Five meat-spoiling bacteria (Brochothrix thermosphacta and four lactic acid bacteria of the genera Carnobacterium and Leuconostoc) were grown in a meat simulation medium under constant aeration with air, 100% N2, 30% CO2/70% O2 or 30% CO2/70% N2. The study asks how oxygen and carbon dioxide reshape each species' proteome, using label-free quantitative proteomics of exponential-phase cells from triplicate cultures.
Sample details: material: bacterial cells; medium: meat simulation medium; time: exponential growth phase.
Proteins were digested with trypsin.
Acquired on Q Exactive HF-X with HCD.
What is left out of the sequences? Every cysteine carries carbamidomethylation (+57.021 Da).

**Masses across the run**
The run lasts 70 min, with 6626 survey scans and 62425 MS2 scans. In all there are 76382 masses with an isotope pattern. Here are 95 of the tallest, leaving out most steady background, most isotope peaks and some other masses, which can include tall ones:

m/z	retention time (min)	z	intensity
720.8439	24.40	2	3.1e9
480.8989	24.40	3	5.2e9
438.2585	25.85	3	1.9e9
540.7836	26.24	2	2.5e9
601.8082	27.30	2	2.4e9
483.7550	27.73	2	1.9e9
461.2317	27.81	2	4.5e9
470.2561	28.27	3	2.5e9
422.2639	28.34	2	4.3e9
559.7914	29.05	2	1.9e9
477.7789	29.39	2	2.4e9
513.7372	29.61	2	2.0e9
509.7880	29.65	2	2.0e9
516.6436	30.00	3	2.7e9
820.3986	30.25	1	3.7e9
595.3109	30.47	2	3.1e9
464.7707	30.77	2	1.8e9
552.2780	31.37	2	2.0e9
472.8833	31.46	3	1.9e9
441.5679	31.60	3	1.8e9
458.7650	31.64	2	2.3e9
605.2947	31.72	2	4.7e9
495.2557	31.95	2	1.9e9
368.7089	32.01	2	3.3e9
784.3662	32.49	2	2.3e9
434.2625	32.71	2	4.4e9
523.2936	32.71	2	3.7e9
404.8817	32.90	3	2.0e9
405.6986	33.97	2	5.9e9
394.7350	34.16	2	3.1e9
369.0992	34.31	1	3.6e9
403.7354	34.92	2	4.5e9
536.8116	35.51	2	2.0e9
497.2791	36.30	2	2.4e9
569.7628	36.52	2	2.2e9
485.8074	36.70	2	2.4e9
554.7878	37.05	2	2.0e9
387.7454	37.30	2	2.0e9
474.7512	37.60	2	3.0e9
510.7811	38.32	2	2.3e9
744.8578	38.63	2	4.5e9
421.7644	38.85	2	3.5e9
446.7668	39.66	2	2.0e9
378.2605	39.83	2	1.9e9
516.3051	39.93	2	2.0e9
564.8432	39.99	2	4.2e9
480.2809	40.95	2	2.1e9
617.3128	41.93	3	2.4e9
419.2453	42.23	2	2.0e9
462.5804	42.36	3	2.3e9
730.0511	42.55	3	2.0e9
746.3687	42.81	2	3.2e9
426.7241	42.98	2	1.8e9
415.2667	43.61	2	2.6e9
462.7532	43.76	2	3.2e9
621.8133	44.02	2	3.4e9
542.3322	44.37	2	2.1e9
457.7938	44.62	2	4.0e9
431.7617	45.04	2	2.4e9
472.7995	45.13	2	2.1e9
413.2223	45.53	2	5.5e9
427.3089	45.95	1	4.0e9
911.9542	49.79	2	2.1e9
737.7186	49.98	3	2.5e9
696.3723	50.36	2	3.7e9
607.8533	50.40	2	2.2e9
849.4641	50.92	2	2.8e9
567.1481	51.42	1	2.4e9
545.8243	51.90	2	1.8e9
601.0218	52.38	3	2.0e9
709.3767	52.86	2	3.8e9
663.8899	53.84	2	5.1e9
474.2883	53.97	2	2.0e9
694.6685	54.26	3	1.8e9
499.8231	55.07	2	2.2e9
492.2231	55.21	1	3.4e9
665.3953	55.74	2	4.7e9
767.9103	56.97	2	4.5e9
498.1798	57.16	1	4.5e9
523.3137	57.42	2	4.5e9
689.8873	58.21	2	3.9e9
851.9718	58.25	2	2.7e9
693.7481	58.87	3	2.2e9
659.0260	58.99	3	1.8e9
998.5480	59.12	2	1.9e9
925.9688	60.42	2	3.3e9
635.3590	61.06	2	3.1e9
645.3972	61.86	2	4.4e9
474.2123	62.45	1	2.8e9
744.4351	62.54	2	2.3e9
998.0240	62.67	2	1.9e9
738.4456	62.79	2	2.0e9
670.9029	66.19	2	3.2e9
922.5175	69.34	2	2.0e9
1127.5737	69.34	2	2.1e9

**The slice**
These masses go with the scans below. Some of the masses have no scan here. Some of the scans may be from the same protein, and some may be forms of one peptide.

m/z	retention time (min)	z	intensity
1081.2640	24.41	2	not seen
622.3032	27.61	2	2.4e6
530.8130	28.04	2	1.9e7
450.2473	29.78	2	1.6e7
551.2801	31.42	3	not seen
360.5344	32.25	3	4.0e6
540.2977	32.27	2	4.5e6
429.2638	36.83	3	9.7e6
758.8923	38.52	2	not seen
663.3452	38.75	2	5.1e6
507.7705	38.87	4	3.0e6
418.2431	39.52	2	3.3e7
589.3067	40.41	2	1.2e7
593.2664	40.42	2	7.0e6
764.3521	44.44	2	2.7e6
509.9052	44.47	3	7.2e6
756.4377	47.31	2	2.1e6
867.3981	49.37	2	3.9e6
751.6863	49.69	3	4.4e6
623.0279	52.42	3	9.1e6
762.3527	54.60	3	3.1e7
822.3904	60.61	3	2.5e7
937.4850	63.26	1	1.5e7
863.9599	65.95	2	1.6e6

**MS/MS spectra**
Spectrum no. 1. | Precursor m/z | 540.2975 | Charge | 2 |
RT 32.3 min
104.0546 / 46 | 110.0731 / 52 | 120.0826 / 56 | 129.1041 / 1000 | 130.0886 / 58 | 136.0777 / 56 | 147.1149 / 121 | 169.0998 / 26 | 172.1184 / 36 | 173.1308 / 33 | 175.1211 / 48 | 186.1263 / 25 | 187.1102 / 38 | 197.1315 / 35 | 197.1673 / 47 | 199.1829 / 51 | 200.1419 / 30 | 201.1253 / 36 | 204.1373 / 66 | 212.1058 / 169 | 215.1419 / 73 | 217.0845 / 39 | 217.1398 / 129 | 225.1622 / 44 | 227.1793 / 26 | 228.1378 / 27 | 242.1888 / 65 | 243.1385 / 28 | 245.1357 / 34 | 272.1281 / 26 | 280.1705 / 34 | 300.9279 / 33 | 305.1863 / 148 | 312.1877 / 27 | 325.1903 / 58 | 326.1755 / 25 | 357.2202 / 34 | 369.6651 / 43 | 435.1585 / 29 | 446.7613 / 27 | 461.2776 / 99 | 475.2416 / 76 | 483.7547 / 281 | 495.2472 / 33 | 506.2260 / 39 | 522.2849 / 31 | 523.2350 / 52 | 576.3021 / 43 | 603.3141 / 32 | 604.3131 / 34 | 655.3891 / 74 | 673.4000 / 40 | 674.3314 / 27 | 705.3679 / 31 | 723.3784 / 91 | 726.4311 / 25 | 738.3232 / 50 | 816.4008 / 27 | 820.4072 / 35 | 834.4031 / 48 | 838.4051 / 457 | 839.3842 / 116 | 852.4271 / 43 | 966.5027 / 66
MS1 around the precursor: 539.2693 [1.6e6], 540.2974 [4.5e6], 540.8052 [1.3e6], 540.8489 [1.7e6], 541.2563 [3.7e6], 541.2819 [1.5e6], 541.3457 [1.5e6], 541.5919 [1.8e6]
Peak labels:
mz,ion
147.1149,y1
204.1373,y2
305.1863,y3
461.2776,y5
576.3021,y6
723.3784,y7
838.4051,y8
966.5027,y9
483.7547,y9++
242.1888,b2
357.2202,b3
129.1041,y1-H2O
130.0886,y1-NH3
186.1263,y2-H2O
187.1102,y2-NH3
705.3679,y7-H2O
475.2416,y9-NH3++
225.1622,b2-NH3
272.1281,DGV internal
435.1585,DFDG internal
120.0826,immonium F
Candidate sequences:
* IKDFDGVTGK 99%
Source protein: ABC transporter substrate-binding protein (RAK27_01035, A0AAW9K1H5)

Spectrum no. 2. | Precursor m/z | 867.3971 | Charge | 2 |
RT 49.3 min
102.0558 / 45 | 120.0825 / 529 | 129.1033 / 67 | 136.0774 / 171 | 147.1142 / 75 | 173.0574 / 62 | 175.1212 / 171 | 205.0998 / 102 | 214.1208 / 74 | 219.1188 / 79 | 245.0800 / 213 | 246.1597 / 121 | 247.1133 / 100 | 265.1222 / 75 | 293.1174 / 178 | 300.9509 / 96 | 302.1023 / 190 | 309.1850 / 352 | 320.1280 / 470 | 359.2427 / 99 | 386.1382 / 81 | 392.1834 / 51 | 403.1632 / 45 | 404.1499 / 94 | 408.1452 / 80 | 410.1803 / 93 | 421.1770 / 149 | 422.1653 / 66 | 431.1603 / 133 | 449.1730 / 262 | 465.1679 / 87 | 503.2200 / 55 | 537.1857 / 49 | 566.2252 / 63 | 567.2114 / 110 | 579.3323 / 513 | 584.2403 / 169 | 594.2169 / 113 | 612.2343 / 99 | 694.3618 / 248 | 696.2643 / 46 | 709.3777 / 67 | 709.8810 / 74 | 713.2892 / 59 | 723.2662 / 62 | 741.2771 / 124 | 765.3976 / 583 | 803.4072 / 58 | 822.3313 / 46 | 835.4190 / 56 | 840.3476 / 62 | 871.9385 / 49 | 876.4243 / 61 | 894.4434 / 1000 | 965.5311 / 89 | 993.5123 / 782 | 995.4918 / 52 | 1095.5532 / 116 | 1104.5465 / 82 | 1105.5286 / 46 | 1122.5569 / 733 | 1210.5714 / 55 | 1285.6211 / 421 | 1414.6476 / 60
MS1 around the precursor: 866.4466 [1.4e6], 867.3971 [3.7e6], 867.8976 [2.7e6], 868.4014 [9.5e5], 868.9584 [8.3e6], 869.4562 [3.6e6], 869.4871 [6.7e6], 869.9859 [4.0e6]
Peak labels:
mz,ion
175.1212,y1
246.1597,y2
359.2427,y3
579.3323,y5
694.3618,y6
765.3976,y7
894.4434,y8
993.5123,y9
1122.5569,y10
1285.6211,y11
205.0998,b2
320.1280,b3
449.1730,b4
612.2343,b5
741.2771,b6
840.3476,b7
876.4243,y8-H2O
1104.5465,y10-H2O
1105.5286,y10-NH3
431.1603,b4-H2O
723.2662,b6-H2O
421.1770,a4
584.2403,a5
713.2892,a6
173.0574,GD internal
245.0800,DE internal
265.1222,EY-CO internal
293.1174,EY internal
302.1023,GDE internal
392.1834,YEV internal
408.1452,DEY internal
465.1679,GDEY internal
537.1857,DEYE internal
102.0558,immonium E
120.0825,immonium F
136.0774,immonium Y
Candidate sequences:
* FGDEYEVEADGYLAR 99%
Source protein: Peptide deformylase (def, A0AAW9JU44)

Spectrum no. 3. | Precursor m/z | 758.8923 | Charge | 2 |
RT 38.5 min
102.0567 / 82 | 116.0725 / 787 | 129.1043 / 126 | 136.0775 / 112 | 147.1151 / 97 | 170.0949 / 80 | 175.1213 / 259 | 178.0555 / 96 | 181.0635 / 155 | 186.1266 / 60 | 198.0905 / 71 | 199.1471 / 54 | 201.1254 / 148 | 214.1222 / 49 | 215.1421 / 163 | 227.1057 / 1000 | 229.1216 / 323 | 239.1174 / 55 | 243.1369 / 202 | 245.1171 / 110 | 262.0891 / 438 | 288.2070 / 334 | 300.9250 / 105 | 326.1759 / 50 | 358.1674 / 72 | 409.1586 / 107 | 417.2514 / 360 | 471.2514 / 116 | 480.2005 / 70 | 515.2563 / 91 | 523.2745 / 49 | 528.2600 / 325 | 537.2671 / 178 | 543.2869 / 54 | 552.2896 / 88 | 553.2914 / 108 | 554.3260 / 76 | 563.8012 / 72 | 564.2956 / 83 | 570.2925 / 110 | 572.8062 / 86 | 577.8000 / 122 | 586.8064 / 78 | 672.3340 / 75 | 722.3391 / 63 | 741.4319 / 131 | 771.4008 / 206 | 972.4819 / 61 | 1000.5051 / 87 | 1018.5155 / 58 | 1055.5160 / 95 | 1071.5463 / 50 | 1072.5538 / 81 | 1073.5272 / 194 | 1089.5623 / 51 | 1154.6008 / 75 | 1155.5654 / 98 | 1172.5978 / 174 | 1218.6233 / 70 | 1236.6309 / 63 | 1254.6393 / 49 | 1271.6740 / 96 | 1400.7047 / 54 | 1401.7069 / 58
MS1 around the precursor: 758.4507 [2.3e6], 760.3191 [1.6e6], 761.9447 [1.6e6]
Peak labels:
mz,ion
116.0725,y1
245.1171,y2
243.1369,b2
358.1674,b3
543.2869,b5
672.3340,b6
771.4008,b7
972.4819,b9
1073.5272,b10
537.2671,b10++
1172.5978,b11
586.8064,b11++
1271.6740,b12
1400.7047,b13
227.1057,y2-H2O
326.1759,y3-H2O
1055.5160,b10-H2O
528.2600,b10-H2O++
1155.5654,b11-NH3
577.8000,b11-H2O++
1254.6393,b12-NH3
215.1421,a2
186.1266,GK internal
199.1471,VV internal
201.1254,TV internal
229.1216,EV internal
102.0567,immonium E
1401.7069,b13 iso1
Candidate sequences:
* LEDGKEVSNTVVEP at M+1 99%
Source protein: ABC transporter substrate-binding protein (RAK27_01035, A0AAW9K1H5)

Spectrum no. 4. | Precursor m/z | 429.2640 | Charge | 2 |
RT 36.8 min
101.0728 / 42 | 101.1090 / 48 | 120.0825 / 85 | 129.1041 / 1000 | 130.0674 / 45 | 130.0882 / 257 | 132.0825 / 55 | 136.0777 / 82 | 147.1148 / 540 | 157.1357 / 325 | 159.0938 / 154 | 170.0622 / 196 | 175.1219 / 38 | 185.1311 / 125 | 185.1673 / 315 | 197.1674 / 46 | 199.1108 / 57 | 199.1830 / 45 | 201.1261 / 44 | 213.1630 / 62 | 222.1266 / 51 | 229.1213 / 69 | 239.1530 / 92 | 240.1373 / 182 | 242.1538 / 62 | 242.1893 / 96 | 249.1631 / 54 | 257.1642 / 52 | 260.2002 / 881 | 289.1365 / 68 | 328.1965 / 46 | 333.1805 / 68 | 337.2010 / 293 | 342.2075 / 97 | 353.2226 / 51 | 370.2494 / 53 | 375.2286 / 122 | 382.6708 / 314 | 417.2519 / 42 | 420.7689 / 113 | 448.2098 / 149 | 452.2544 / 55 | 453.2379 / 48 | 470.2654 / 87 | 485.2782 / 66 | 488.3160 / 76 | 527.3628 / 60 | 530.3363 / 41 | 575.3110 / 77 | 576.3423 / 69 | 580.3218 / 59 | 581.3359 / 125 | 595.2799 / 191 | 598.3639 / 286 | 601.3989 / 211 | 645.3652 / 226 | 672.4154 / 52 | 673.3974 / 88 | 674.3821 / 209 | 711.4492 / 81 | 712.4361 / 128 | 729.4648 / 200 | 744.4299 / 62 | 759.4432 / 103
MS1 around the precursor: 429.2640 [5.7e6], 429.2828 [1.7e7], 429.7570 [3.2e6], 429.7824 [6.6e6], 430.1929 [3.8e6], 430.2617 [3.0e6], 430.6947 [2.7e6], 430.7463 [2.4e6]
Peak labels:
mz,ion
147.1148,y1
417.2519,y4
530.3363,y5
645.3652,y6
744.4299,y7
213.1630,b2
129.1041,y1-H2O
130.0882,y1-NH3
201.1261,y2-NH3
185.1673,a2
101.0728,immonium Q
101.1090,immonium K
Candidate sequences:
* LVDLAQAK 75%
* IVEQLQK 15%
Another sequence also explains some of the peaks.
Source protein: ABC transporter substrate-binding protein (RAK27_01035, A0AAW9K1H5), if the peptide is right

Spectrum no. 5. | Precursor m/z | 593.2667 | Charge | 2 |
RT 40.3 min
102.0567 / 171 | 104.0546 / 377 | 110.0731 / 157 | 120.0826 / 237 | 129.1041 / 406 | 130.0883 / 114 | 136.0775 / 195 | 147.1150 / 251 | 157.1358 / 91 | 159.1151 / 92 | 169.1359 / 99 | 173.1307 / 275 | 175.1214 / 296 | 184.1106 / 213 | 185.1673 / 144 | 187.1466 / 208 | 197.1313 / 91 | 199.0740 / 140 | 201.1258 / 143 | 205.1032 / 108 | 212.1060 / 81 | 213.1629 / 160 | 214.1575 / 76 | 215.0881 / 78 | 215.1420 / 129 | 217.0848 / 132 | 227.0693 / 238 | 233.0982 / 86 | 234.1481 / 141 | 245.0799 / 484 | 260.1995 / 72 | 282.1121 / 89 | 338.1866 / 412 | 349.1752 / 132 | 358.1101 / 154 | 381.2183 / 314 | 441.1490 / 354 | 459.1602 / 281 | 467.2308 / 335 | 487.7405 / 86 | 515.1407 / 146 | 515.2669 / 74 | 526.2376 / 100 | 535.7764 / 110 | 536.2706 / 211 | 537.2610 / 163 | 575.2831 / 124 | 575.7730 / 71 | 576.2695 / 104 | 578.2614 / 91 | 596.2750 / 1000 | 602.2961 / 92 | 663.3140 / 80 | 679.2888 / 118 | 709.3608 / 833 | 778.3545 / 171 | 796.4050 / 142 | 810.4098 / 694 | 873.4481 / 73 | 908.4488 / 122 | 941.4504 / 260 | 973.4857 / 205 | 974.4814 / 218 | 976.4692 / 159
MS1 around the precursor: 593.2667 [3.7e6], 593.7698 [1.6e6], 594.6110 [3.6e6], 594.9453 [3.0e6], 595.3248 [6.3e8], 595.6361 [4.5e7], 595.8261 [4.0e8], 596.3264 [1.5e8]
Peak labels:
mz,ion
175.1214,y1
338.1866,y2
467.2308,y3
596.2750,y4
709.3608,y5
810.4098,y6
941.4504,y7
245.0799,b2
578.2614,y4-H2O
227.0693,b2-H2O
358.1101,b3-H2O
459.1602,b4-H2O
102.0567,a1
217.0848,a2
187.1466,TL-CO internal
197.1313,TL-H2O internal
205.1032,MT-CO internal
215.0881,MT-H2O internal
215.1420,TL internal
233.0982,MT internal
104.0546,immonium M
136.0775,immonium Y
Candidate sequences:
* EDMTLEEYR 99%
Source protein: HD domain-containing protein (RAK27_16975, A0AAW9K828)

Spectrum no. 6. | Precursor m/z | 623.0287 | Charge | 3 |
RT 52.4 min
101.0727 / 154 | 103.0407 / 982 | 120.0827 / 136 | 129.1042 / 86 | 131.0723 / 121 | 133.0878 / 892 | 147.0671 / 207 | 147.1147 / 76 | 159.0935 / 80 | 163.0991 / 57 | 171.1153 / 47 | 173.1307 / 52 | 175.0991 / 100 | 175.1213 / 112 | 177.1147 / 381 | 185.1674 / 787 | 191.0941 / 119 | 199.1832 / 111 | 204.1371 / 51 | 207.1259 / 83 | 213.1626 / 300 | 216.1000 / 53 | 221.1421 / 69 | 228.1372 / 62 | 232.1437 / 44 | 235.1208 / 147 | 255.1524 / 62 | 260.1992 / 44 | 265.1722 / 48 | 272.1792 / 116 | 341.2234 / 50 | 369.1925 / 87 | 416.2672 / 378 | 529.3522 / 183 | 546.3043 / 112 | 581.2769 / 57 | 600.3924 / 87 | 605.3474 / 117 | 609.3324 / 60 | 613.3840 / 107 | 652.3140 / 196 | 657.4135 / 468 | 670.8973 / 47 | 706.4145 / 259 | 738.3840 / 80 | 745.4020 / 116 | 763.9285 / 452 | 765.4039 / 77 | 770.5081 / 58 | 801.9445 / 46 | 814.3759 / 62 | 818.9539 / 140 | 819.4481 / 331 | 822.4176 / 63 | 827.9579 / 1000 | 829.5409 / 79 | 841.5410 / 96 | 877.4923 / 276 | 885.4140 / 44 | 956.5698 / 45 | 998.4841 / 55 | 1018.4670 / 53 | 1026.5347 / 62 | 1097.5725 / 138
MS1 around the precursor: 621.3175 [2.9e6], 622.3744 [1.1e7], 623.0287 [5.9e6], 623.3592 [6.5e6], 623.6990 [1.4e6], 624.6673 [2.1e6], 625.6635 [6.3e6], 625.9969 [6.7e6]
Peak labels:
mz,ion
175.1213,y1
416.2672,y4
529.3522,y5
600.3924,y6
657.4135,y7
841.5410,y9
956.5698,y10
613.3840,y12++
670.8973,y13++
706.4145,y14++
763.9285,y15++
827.9579,y16++
877.4923,y17++
213.1626,b2
341.2234,b3
1026.5347,b9
1097.5725,b10
818.9539,y16-H2O++
819.4481,y16-NH3++
185.1674,a2
171.1153,LG internal
228.1372,VQ internal
101.0727,immonium Q
Candidate sequences:
* IVQDADRLDALGAIGIAR 99%
Source protein: HD domain-containing protein (RAK27_16975, A0AAW9K828)

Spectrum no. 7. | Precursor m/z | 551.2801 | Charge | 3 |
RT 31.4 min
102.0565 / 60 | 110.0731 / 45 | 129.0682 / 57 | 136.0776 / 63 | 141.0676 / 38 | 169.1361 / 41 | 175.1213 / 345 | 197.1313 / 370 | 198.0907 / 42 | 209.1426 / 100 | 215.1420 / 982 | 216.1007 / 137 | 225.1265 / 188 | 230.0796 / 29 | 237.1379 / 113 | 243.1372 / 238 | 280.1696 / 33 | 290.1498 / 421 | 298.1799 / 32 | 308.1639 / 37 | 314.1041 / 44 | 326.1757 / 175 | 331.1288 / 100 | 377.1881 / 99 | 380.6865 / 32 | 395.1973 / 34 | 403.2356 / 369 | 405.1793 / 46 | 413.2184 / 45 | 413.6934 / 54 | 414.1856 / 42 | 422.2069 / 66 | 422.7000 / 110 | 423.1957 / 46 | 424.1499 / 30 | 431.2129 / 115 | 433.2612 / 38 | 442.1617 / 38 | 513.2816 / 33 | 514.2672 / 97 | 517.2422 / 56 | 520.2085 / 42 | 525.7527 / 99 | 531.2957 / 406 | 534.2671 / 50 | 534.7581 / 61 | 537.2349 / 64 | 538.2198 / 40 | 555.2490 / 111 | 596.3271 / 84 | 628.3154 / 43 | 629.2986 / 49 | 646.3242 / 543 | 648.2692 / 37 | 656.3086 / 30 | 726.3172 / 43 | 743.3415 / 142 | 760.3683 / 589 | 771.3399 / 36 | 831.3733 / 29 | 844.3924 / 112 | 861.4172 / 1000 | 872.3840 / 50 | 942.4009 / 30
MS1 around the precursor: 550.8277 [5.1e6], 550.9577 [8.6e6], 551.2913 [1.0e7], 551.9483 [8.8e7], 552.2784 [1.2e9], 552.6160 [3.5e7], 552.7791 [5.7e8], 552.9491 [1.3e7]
Peak labels: no ion series assigned
Candidate sequences: no peptide assigned

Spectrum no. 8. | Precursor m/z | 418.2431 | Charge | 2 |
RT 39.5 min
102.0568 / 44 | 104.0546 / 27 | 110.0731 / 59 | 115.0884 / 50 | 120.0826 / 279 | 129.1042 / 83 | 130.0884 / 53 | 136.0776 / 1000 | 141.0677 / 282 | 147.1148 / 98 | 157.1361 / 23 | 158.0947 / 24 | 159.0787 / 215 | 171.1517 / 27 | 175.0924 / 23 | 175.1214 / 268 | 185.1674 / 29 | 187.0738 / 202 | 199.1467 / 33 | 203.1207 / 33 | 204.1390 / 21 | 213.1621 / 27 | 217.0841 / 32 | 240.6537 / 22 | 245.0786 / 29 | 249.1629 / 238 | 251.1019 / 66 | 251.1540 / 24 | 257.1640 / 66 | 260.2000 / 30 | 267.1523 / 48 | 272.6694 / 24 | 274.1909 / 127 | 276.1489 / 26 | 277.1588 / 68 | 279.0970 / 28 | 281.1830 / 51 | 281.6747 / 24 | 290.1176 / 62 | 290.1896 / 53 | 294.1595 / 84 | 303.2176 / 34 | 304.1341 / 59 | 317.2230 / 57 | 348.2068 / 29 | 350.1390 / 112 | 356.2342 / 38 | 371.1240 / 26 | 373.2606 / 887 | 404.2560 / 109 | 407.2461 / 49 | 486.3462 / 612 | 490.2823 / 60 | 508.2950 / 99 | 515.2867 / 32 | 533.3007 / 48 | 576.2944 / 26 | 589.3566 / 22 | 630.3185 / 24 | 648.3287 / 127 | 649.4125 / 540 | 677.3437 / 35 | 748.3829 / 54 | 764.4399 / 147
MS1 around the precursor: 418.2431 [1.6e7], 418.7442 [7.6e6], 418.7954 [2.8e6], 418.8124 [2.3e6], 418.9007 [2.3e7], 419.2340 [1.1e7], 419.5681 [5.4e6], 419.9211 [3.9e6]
Peak labels:
mz,ion
175.1214,y1
274.1909,y2
373.2606,y3
486.3462,y4
649.4125,y5
764.4399,y6
187.0738,b2
350.1390,b3
158.0947,y1-NH3
257.1640,y2-NH3
356.2342,y3-NH3
159.0787,a2
171.1517,VV-CO internal
185.1674,IV-CO internal
199.1467,VV internal
213.1621,IV internal
249.1629,YI-CO internal
277.1588,YI internal
136.0776,immonium Y
Candidate sequences:
* ADYIVVR 99%
Source protein: Peptide deformylase (def, A0AAW9JU44)
Probably mixed in: GVHLTVDESGLK (3+, m/z 418.90): y1 147.1148, y2 260.2000, b3 294.1595, y3 317.2230, y4 404.2560, b4 407.2461, b5 508.2950, y5 533.3007, y6 648.3287

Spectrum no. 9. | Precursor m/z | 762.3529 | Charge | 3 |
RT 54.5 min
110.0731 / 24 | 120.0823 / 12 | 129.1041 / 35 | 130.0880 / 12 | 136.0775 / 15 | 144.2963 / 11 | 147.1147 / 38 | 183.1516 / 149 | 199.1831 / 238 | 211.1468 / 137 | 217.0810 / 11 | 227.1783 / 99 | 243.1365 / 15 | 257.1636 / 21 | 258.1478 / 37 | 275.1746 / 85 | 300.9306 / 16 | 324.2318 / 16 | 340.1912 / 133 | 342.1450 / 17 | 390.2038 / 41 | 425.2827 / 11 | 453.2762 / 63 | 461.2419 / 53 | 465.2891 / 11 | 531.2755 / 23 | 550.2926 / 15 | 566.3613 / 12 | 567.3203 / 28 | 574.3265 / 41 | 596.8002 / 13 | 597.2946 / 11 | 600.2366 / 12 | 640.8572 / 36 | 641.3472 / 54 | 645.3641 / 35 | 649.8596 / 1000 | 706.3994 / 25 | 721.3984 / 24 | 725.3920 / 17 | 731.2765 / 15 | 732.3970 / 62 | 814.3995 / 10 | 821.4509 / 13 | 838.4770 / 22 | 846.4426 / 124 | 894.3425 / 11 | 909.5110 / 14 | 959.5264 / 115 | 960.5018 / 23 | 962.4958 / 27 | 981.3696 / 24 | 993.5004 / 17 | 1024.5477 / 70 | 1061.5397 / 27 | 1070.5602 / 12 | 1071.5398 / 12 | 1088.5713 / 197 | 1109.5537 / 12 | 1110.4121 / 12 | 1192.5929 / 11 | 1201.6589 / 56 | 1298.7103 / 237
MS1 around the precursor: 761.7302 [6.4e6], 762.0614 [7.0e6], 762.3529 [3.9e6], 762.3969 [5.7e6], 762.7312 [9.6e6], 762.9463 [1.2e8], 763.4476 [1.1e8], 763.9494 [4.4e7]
Peak labels:
mz,ion
342.1450,y3
600.2366,y5
731.2765,y6
894.3425,y7
981.3696,y8
1110.4121,y9
227.1783,b2
721.3984,b6
1061.5397,b9
531.2755,b9++
199.1831,a2
110.0731,immonium H
136.0775,immonium Y
Candidate sequences:
* IIEHIDPQDLESYMEEHGE at M+1 90%
Source protein: Peptide deformylase (def, A0AAW9JU44)

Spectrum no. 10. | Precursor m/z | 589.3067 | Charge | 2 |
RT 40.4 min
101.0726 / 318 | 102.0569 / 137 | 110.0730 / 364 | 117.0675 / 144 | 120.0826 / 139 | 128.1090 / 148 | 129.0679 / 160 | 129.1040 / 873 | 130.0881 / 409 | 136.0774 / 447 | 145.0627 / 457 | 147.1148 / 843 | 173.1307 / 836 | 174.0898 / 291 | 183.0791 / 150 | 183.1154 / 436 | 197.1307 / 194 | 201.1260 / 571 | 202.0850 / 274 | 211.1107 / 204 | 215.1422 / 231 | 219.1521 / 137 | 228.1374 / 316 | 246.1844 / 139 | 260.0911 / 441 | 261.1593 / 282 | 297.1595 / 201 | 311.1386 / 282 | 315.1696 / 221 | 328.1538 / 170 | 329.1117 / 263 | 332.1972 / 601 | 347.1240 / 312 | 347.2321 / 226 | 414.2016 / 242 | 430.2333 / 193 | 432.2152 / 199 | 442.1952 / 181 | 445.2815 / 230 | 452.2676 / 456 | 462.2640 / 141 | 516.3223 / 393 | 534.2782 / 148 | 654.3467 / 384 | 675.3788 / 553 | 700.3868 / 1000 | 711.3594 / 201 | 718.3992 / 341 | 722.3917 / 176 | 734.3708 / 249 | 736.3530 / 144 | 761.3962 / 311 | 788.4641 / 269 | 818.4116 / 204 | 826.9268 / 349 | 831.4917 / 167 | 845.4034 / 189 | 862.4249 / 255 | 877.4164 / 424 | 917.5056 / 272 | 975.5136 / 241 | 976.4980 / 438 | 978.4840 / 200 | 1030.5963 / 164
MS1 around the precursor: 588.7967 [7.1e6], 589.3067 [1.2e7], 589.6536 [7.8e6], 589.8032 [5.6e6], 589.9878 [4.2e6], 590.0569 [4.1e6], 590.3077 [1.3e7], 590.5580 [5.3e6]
Peak labels: no ion series assigned
Candidate sequences: no peptide assigned

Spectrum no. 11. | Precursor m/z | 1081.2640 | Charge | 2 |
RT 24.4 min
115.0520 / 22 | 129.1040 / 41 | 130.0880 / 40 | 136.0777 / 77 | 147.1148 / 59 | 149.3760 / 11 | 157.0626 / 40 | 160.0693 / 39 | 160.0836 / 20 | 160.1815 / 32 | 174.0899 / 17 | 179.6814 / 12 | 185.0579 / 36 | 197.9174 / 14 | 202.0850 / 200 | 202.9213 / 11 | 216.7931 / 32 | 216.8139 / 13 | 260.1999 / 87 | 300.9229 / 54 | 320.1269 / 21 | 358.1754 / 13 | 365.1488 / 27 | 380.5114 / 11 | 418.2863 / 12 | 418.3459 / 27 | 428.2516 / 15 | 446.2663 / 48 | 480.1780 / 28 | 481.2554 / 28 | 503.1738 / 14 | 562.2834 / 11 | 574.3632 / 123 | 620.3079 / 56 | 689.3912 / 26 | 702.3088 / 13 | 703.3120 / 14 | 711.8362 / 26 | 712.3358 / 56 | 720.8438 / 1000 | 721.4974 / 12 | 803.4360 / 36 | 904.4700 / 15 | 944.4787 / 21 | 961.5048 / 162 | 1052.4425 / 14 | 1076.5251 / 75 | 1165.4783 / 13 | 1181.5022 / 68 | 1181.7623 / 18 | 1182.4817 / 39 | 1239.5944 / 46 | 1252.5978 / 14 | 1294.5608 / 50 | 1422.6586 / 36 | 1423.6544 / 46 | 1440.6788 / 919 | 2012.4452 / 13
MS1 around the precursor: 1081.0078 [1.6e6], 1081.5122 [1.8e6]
Peak labels: no ion series assigned
Candidate sequences: no confident match

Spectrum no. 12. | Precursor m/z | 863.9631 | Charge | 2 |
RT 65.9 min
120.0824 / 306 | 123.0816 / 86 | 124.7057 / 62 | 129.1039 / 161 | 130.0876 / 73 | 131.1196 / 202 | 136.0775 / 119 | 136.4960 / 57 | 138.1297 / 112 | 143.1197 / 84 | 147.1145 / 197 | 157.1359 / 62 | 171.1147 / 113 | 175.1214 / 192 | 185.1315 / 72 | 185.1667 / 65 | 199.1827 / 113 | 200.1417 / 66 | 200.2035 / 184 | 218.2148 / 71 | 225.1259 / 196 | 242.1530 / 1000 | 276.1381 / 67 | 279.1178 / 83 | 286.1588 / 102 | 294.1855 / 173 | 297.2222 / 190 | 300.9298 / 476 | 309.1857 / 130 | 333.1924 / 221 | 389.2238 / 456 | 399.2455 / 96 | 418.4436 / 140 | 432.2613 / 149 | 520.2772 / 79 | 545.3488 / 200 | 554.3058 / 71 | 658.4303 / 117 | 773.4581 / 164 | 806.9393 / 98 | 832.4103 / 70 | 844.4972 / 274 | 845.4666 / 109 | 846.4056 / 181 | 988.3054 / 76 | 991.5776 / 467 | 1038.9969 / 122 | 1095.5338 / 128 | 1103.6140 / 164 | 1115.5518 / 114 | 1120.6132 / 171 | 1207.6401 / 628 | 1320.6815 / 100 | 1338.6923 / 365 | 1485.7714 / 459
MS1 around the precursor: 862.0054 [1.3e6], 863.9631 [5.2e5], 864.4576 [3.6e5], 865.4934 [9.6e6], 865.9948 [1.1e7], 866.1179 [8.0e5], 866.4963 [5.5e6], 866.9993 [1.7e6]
Peak labels: no ion series assigned
Candidate sequences: unassigned

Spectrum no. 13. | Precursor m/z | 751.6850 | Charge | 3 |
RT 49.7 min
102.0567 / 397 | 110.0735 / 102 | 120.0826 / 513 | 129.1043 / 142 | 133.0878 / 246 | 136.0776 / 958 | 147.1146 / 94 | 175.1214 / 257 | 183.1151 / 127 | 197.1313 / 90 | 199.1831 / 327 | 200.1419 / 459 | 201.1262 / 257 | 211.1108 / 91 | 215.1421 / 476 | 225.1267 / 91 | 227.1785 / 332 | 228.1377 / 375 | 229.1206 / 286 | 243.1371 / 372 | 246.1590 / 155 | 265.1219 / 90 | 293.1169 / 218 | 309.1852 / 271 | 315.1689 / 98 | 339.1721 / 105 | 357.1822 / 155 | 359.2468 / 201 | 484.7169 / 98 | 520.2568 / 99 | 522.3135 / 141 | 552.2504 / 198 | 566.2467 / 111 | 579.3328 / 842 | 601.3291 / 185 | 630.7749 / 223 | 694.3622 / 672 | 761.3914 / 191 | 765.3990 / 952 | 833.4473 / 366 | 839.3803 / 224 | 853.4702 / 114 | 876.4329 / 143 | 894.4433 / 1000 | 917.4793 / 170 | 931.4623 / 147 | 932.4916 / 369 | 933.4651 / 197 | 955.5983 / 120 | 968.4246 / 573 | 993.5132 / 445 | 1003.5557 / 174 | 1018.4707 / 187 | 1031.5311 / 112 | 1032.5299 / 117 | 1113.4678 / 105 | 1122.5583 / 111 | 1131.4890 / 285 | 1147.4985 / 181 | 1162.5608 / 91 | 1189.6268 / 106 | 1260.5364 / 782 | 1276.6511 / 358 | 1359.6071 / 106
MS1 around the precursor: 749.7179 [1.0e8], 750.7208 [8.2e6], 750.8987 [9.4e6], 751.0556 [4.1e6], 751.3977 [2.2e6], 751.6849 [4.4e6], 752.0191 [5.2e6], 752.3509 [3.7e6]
Relative to scan 2, this peptide measures about 519.25 Da heavier. The peaks in common include scan 2's y2, y3, y5, y6, y7, y8, y9 and y10. Moved by the same mass: scan 2's b3 to 839.3803 (b7 here), b4 to 968.4246 (b8 here), b5 to 1131.4890 (b9 here), b6 to 1260.5364 (b10 here), b7 to 1359.6071 (b11 here).
Peak labels:
mz,ion
175.1214,y1
246.1590,y2
359.2468,y3
522.3135,y4
579.3328,y5
694.3622,y6
765.3990,y7
894.4433,y8
993.5132,y9
1122.5583,y10
520.2568,b4
839.3803,b7
968.4246,b8
484.7169,b8++
1131.4890,b9
566.2467,b9++
1260.5364,b10
630.7749,b10++
1359.6071,b11
339.1721,y6-NH3++
876.4329,y8-H2O
201.1262,EV-CO internal
211.1108,EV-H2O internal
229.1206,EV internal
265.1219,EY-CO internal
293.1169,EY internal
102.0567,immonium E
120.0826,immonium F
136.0776,immonium Y
Candidate sequences:
* FTDRFGDEYEVEADGYLAR 99%
Source protein: Peptide deformylase (def, A0AAW9JU44)

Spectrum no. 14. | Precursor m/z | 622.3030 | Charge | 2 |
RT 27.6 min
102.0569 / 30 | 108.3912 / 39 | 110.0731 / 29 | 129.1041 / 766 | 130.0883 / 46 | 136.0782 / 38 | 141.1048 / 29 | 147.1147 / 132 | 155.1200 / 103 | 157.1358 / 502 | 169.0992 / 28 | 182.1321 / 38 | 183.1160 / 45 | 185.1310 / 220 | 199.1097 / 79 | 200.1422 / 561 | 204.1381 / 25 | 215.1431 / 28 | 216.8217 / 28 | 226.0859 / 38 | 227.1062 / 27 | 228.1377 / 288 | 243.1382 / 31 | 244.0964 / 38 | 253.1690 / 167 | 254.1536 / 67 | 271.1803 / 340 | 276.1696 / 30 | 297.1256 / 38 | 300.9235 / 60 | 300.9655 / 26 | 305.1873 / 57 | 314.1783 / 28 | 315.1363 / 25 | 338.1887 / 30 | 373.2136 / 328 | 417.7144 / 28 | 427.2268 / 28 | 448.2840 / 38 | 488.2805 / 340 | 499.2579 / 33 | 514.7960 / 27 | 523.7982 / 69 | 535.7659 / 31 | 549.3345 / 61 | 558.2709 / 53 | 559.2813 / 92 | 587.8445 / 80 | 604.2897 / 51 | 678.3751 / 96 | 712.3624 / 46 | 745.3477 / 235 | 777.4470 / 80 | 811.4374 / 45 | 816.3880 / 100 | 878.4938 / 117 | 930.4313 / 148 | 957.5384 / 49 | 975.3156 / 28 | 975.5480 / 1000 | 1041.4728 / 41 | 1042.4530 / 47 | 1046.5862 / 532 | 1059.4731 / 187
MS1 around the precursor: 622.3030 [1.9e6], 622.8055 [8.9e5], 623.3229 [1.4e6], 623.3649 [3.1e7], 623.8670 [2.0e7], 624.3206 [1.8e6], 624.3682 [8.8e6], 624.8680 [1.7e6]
Peak labels:
mz,ion
147.1147,y1
373.2136,y3
559.2813,y5
745.3477,y7
816.3880,y8
930.4313,y9
1059.4731,y10
185.1310,b2
314.1783,b3
499.2579,b5
129.1041,y1-H2O
130.0883,y1-NH3
1041.4728,y10-H2O
1042.4530,y10-NH3
157.1358,a2
297.1256,ENA-H2O internal
315.1363,ENA internal
102.0569,immonium E
Candidate sequences:
* AIENAGEADPEK 99%
Source protein: ABC transporter substrate-binding protein (RAK27_01035, A0AAW9K1H5)

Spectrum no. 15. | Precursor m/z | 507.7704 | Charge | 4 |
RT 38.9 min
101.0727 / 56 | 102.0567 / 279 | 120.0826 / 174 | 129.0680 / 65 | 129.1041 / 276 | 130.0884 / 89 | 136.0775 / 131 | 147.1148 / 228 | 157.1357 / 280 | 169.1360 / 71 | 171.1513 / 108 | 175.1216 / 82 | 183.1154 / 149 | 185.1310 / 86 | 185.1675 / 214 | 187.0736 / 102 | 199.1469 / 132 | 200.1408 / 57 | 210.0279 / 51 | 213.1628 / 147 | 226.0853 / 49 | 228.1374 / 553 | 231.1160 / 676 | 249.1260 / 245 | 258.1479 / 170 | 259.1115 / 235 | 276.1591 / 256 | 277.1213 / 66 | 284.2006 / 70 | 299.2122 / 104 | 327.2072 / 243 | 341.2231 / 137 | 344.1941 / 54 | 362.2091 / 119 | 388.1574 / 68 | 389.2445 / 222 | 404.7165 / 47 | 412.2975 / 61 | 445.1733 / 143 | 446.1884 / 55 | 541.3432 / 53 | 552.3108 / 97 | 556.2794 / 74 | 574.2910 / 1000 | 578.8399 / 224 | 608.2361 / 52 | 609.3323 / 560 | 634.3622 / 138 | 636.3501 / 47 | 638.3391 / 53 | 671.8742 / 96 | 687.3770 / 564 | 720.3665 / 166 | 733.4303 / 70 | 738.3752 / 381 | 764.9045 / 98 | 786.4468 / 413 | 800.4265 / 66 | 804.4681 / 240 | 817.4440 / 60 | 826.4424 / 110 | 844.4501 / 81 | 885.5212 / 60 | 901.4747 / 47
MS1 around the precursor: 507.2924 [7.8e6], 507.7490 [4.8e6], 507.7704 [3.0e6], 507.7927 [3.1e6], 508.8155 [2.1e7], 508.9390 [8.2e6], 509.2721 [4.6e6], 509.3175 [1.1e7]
Peak labels:
mz,ion
147.1148,y1
578.8399,y10++
636.3501,y11++
671.8742,y12++
764.9045,y14++
800.4265,y15++
185.1310,b2
556.2794,b6
129.1041,y1-H2O
130.0884,y1-NH3
200.1408,y2-H2O
157.1357,a2
102.0567,immonium E
Candidate sequences:
* AIENAGEADPEKVKDELAK at M+1 90%
Source protein: ABC transporter substrate-binding protein (RAK27_01035, A0AAW9K1H5)

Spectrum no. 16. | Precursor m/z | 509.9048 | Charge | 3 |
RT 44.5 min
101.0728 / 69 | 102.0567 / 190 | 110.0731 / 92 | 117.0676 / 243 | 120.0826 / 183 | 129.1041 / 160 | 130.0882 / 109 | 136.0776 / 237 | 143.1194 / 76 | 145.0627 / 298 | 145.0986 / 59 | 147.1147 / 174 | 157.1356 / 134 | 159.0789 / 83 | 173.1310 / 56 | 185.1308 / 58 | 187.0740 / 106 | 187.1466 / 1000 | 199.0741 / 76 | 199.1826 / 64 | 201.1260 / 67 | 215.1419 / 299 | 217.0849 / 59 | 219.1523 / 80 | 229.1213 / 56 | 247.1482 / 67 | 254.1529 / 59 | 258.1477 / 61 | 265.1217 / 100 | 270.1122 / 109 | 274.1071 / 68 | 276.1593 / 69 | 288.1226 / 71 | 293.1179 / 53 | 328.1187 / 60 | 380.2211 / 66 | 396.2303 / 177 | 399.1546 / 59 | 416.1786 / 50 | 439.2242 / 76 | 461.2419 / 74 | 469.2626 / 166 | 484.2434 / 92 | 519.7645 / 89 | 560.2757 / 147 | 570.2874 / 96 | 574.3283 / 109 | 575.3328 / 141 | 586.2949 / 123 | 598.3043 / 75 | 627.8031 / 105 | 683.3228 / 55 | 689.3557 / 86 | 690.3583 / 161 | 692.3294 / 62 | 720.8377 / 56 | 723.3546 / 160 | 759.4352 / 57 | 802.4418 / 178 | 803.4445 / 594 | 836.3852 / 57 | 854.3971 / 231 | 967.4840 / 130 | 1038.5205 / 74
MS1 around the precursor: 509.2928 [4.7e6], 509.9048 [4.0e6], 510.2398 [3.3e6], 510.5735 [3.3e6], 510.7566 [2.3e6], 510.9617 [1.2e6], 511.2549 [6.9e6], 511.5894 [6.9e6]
Peak labels:
mz,ion
147.1147,y1
276.1593,y2
439.2242,y3
586.2949,y4
723.3546,y5
854.3971,y6
967.4840,y7
484.2434,y7++
1038.5205,y8
519.7645,y8++
570.2874,y9++
627.8031,y10++
692.3294,y11++
720.8377,y12++
145.0627,b2
274.1071,b3
129.1041,y1-H2O
130.0882,y1-NH3
258.1477,y2-H2O
836.3852,y6-H2O
683.3228,y11-H2O++
117.0676,a2
270.1122,DTA-H2O internal
288.1226,DTA internal
416.1786,MHF internal
102.0567,immonium E
110.0731,immonium H
120.0826,immonium F
136.0776,immonium Y
Candidate sequences:
* SGEDTAIMHFYEK 99%
Source protein: HD domain-containing protein (RAK27_16975, A0AAW9K828)
Probably mixed in: TILDIGGAEK (2+, m/z 508.79): b2 215.1419, y5 461.2419, y6 574.3283, y7 689.3557, y8 802.4418

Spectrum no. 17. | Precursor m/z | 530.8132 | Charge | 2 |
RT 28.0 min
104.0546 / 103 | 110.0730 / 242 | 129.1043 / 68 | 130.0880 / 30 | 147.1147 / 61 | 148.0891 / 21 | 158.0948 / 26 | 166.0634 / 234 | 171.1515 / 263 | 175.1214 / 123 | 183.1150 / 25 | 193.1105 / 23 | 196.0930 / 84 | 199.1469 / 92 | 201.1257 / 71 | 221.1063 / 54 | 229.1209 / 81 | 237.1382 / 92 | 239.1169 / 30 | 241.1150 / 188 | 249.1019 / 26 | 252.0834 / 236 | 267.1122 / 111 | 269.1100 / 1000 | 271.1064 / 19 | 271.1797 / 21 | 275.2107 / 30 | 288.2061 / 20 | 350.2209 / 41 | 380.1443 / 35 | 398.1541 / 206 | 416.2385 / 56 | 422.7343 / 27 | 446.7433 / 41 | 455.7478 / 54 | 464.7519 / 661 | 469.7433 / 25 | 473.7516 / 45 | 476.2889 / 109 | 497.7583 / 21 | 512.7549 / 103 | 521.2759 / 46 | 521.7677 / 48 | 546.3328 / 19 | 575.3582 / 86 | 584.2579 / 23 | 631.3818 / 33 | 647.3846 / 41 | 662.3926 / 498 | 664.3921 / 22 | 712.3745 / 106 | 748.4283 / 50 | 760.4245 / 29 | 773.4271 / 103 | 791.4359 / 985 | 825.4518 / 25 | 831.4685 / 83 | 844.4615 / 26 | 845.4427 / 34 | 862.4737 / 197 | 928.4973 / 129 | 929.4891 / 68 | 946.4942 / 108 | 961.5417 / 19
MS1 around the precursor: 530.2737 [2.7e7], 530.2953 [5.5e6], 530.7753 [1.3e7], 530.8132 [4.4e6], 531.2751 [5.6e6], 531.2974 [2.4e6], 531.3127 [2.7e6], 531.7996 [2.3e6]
Peak labels:
mz,ion
147.1147,y1
546.3328,y5
647.3846,y6
748.4283,y7
862.4737,y8
961.5417,y9
199.1469,b2
129.1043,y1-H2O
130.0880,y1-NH3
201.1257,y2-NH3
844.4615,y8-H2O
845.4427,y8-NH3
422.7343,y8-H2O++
712.3745,b7-H2O
825.4518,b8-H2O
171.1515,a2
Candidate sequences:
* VVNTTNTIAK 90%
Source protein: HD domain-containing protein (RAK27_16975, A0AAW9K828)
Probably mixed in: MHESVSTIR (2+, m/z 530.27): y1 175.1214, b2 269.1100, y2 288.2061, b3 398.1541, y4 476.2889, y5 575.3582, b5 584.2579, y6 662.3926, y7 791.4359, y8 928.4973

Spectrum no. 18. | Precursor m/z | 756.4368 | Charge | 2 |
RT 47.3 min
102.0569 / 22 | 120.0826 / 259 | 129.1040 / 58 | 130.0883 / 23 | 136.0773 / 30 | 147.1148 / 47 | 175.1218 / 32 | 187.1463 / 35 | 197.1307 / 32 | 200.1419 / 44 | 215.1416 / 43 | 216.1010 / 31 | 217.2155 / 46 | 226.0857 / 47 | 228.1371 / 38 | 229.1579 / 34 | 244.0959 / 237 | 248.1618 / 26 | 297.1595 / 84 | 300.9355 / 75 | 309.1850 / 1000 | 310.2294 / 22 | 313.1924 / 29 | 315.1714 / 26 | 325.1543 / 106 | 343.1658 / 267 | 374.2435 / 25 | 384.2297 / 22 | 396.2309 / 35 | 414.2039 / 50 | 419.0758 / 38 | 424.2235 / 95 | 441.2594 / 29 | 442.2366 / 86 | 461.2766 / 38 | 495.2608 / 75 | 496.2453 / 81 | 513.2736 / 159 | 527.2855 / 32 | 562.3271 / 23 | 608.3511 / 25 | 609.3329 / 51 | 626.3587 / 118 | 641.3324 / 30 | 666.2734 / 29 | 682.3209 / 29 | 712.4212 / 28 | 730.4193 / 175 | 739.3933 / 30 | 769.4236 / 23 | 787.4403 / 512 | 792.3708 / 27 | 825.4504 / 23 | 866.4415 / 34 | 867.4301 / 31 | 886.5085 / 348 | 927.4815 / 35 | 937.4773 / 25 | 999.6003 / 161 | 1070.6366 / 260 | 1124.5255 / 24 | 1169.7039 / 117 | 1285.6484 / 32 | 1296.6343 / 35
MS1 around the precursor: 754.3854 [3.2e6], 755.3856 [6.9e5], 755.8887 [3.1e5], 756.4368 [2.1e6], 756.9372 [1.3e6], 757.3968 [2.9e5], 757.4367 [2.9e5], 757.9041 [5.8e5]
Peak labels:
mz,ion
147.1148,y1
374.2435,y4
461.2766,y5
562.3271,y6
730.4193,y8
787.4403,y9
886.5085,y10
999.6003,y11
1070.6366,y12
1169.7039,y13
244.0959,b2
343.1658,b3
442.2366,b4
513.2736,b5
626.3587,b6
129.1040,y1-H2O
130.0883,y1-NH3
229.1579,y2-NH3
769.4236,y9-H2O
226.0857,b2-H2O
325.1543,b3-H2O
424.2235,b4-H2O
495.2608,b5-H2O
496.2453,b5-NH3
608.3511,b6-H2O
609.3329,b6-NH3
102.0569,a1
216.1010,a2
315.1714,a3
228.1371,GAV internal
313.1924,NVV internal
384.2297,NVVA internal
414.2039,PATSG internal
Candidate sequences:
* ENVVAIVGPATSGAVK 99%
Source protein: ABC transporter substrate-binding protein (RAK27_01035, A0AAW9K1H5)

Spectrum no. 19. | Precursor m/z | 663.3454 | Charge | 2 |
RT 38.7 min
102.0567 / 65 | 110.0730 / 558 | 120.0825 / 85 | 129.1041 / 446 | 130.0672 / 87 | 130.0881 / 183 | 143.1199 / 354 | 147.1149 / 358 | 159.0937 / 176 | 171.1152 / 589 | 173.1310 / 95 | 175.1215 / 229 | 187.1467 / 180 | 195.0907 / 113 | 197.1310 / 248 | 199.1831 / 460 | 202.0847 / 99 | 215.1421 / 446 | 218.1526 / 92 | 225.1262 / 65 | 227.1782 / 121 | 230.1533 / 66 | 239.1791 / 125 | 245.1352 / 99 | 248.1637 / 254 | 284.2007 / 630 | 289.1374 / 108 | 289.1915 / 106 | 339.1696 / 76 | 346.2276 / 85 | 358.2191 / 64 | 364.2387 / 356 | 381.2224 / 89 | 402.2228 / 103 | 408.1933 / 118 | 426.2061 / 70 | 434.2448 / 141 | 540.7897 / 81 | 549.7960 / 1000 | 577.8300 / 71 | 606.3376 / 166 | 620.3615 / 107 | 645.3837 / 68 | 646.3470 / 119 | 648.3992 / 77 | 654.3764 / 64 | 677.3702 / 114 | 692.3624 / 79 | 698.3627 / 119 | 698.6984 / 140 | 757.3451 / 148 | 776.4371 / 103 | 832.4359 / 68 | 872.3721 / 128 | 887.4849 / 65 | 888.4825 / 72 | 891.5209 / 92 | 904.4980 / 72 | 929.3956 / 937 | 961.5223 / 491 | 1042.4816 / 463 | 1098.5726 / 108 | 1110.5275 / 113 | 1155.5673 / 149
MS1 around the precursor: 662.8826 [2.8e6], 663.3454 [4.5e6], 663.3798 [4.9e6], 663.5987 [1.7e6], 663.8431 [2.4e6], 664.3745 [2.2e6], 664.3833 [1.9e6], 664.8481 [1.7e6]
Peak labels:
mz,ion
147.1149,y1
218.1526,y2
381.2224,y3
757.3451,y7
872.3721,y8
929.3956,y9
1042.4816,y10
1155.5673,y11
171.1152,b2
284.2007,b3
129.1041,y1-H2O
130.0881,y1-NH3
143.1199,a2
Candidate sequences:
* AVIIGDSSSDYAK 99%
Source protein: ABC transporter substrate-binding protein (RAK27_01035, A0AAW9K1H5)
Probably mixed in: LLHGQVATAWTK (2+, m/z 662.88): b2 227.1782, y2 248.1637, b3 364.2387, y3 434.2448, y6 677.3702, y7 776.4371, b9 891.5209, y8 904.4980, y9 961.5223

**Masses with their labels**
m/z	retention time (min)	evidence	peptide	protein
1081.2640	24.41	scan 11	not assigned	-
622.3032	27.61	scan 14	AIENAGEADPEK	ABC transporter substrate-binding protein (A0AAW9K1H5)
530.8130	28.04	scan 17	VVNTTNTIAK	HD domain-containing protein (A0AAW9K828)
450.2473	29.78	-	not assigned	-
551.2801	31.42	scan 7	not assigned	-
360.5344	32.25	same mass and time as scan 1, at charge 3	IKDFDGVTGK	ABC transporter substrate-binding protein (A0AAW9K1H5)
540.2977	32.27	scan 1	IKDFDGVTGK	ABC transporter substrate-binding protein (A0AAW9K1H5)
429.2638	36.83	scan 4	LVDLAQAK (uncertain)	ABC transporter substrate-binding protein (A0AAW9K1H5), if the peptide is right
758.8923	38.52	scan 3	LEDGKEVSNTVVEP at M+1	ABC transporter substrate-binding protein (A0AAW9K1H5)
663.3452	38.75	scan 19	AVIIGDSSSDYAK	ABC transporter substrate-binding protein (A0AAW9K1H5)
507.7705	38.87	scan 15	AIENAGEADPEKVKDELAK at M+1	ABC transporter substrate-binding protein (A0AAW9K1H5)
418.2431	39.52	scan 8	ADYIVVR	def
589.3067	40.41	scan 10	not assigned	-
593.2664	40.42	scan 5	EDMTLEEYR	HD domain-containing protein (A0AAW9K828)
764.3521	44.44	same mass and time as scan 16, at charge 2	SGEDTAIMHFYEK	HD domain-containing protein (A0AAW9K828)
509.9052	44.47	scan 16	SGEDTAIMHFYEK	HD domain-containing protein (A0AAW9K828)
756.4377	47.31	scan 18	ENVVAIVGPATSGAVK	ABC transporter substrate-binding protein (A0AAW9K1H5)
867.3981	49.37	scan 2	FGDEYEVEADGYLAR	def
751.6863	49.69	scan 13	FTDRFGDEYEVEADGYLAR	def
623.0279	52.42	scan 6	IVQDADRLDALGAIGIAR	HD domain-containing protein (A0AAW9K828)
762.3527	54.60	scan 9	IIEHIDPQDLESYMEEHGE at M+1	def
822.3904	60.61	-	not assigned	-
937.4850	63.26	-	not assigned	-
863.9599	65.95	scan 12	not assigned	-

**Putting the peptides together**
- Scans 1, 3, 14, 15, 18 and 19: 6 peptides of ABC transporter substrate-binding protein (RAK27_01035, A0AAW9K1H5). These scans cover residues 97-112, 173-185, 322-350 and 368-381 of its 381 residues. Scan 4 may belong here too.
- Scans 2, 8, 9 and 13: 4 peptides of Peptide deformylase (def, A0AAW9JU44). These scans cover residues 103-128 and 146-164 of its 164 residues.
- Scans 5, 6, 16 and 17: 4 peptides of HD domain-containing protein (RAK27_16975, A0AAW9K828). These scans cover residues 35-44, 124-141 and 162-183 of its 222 residues.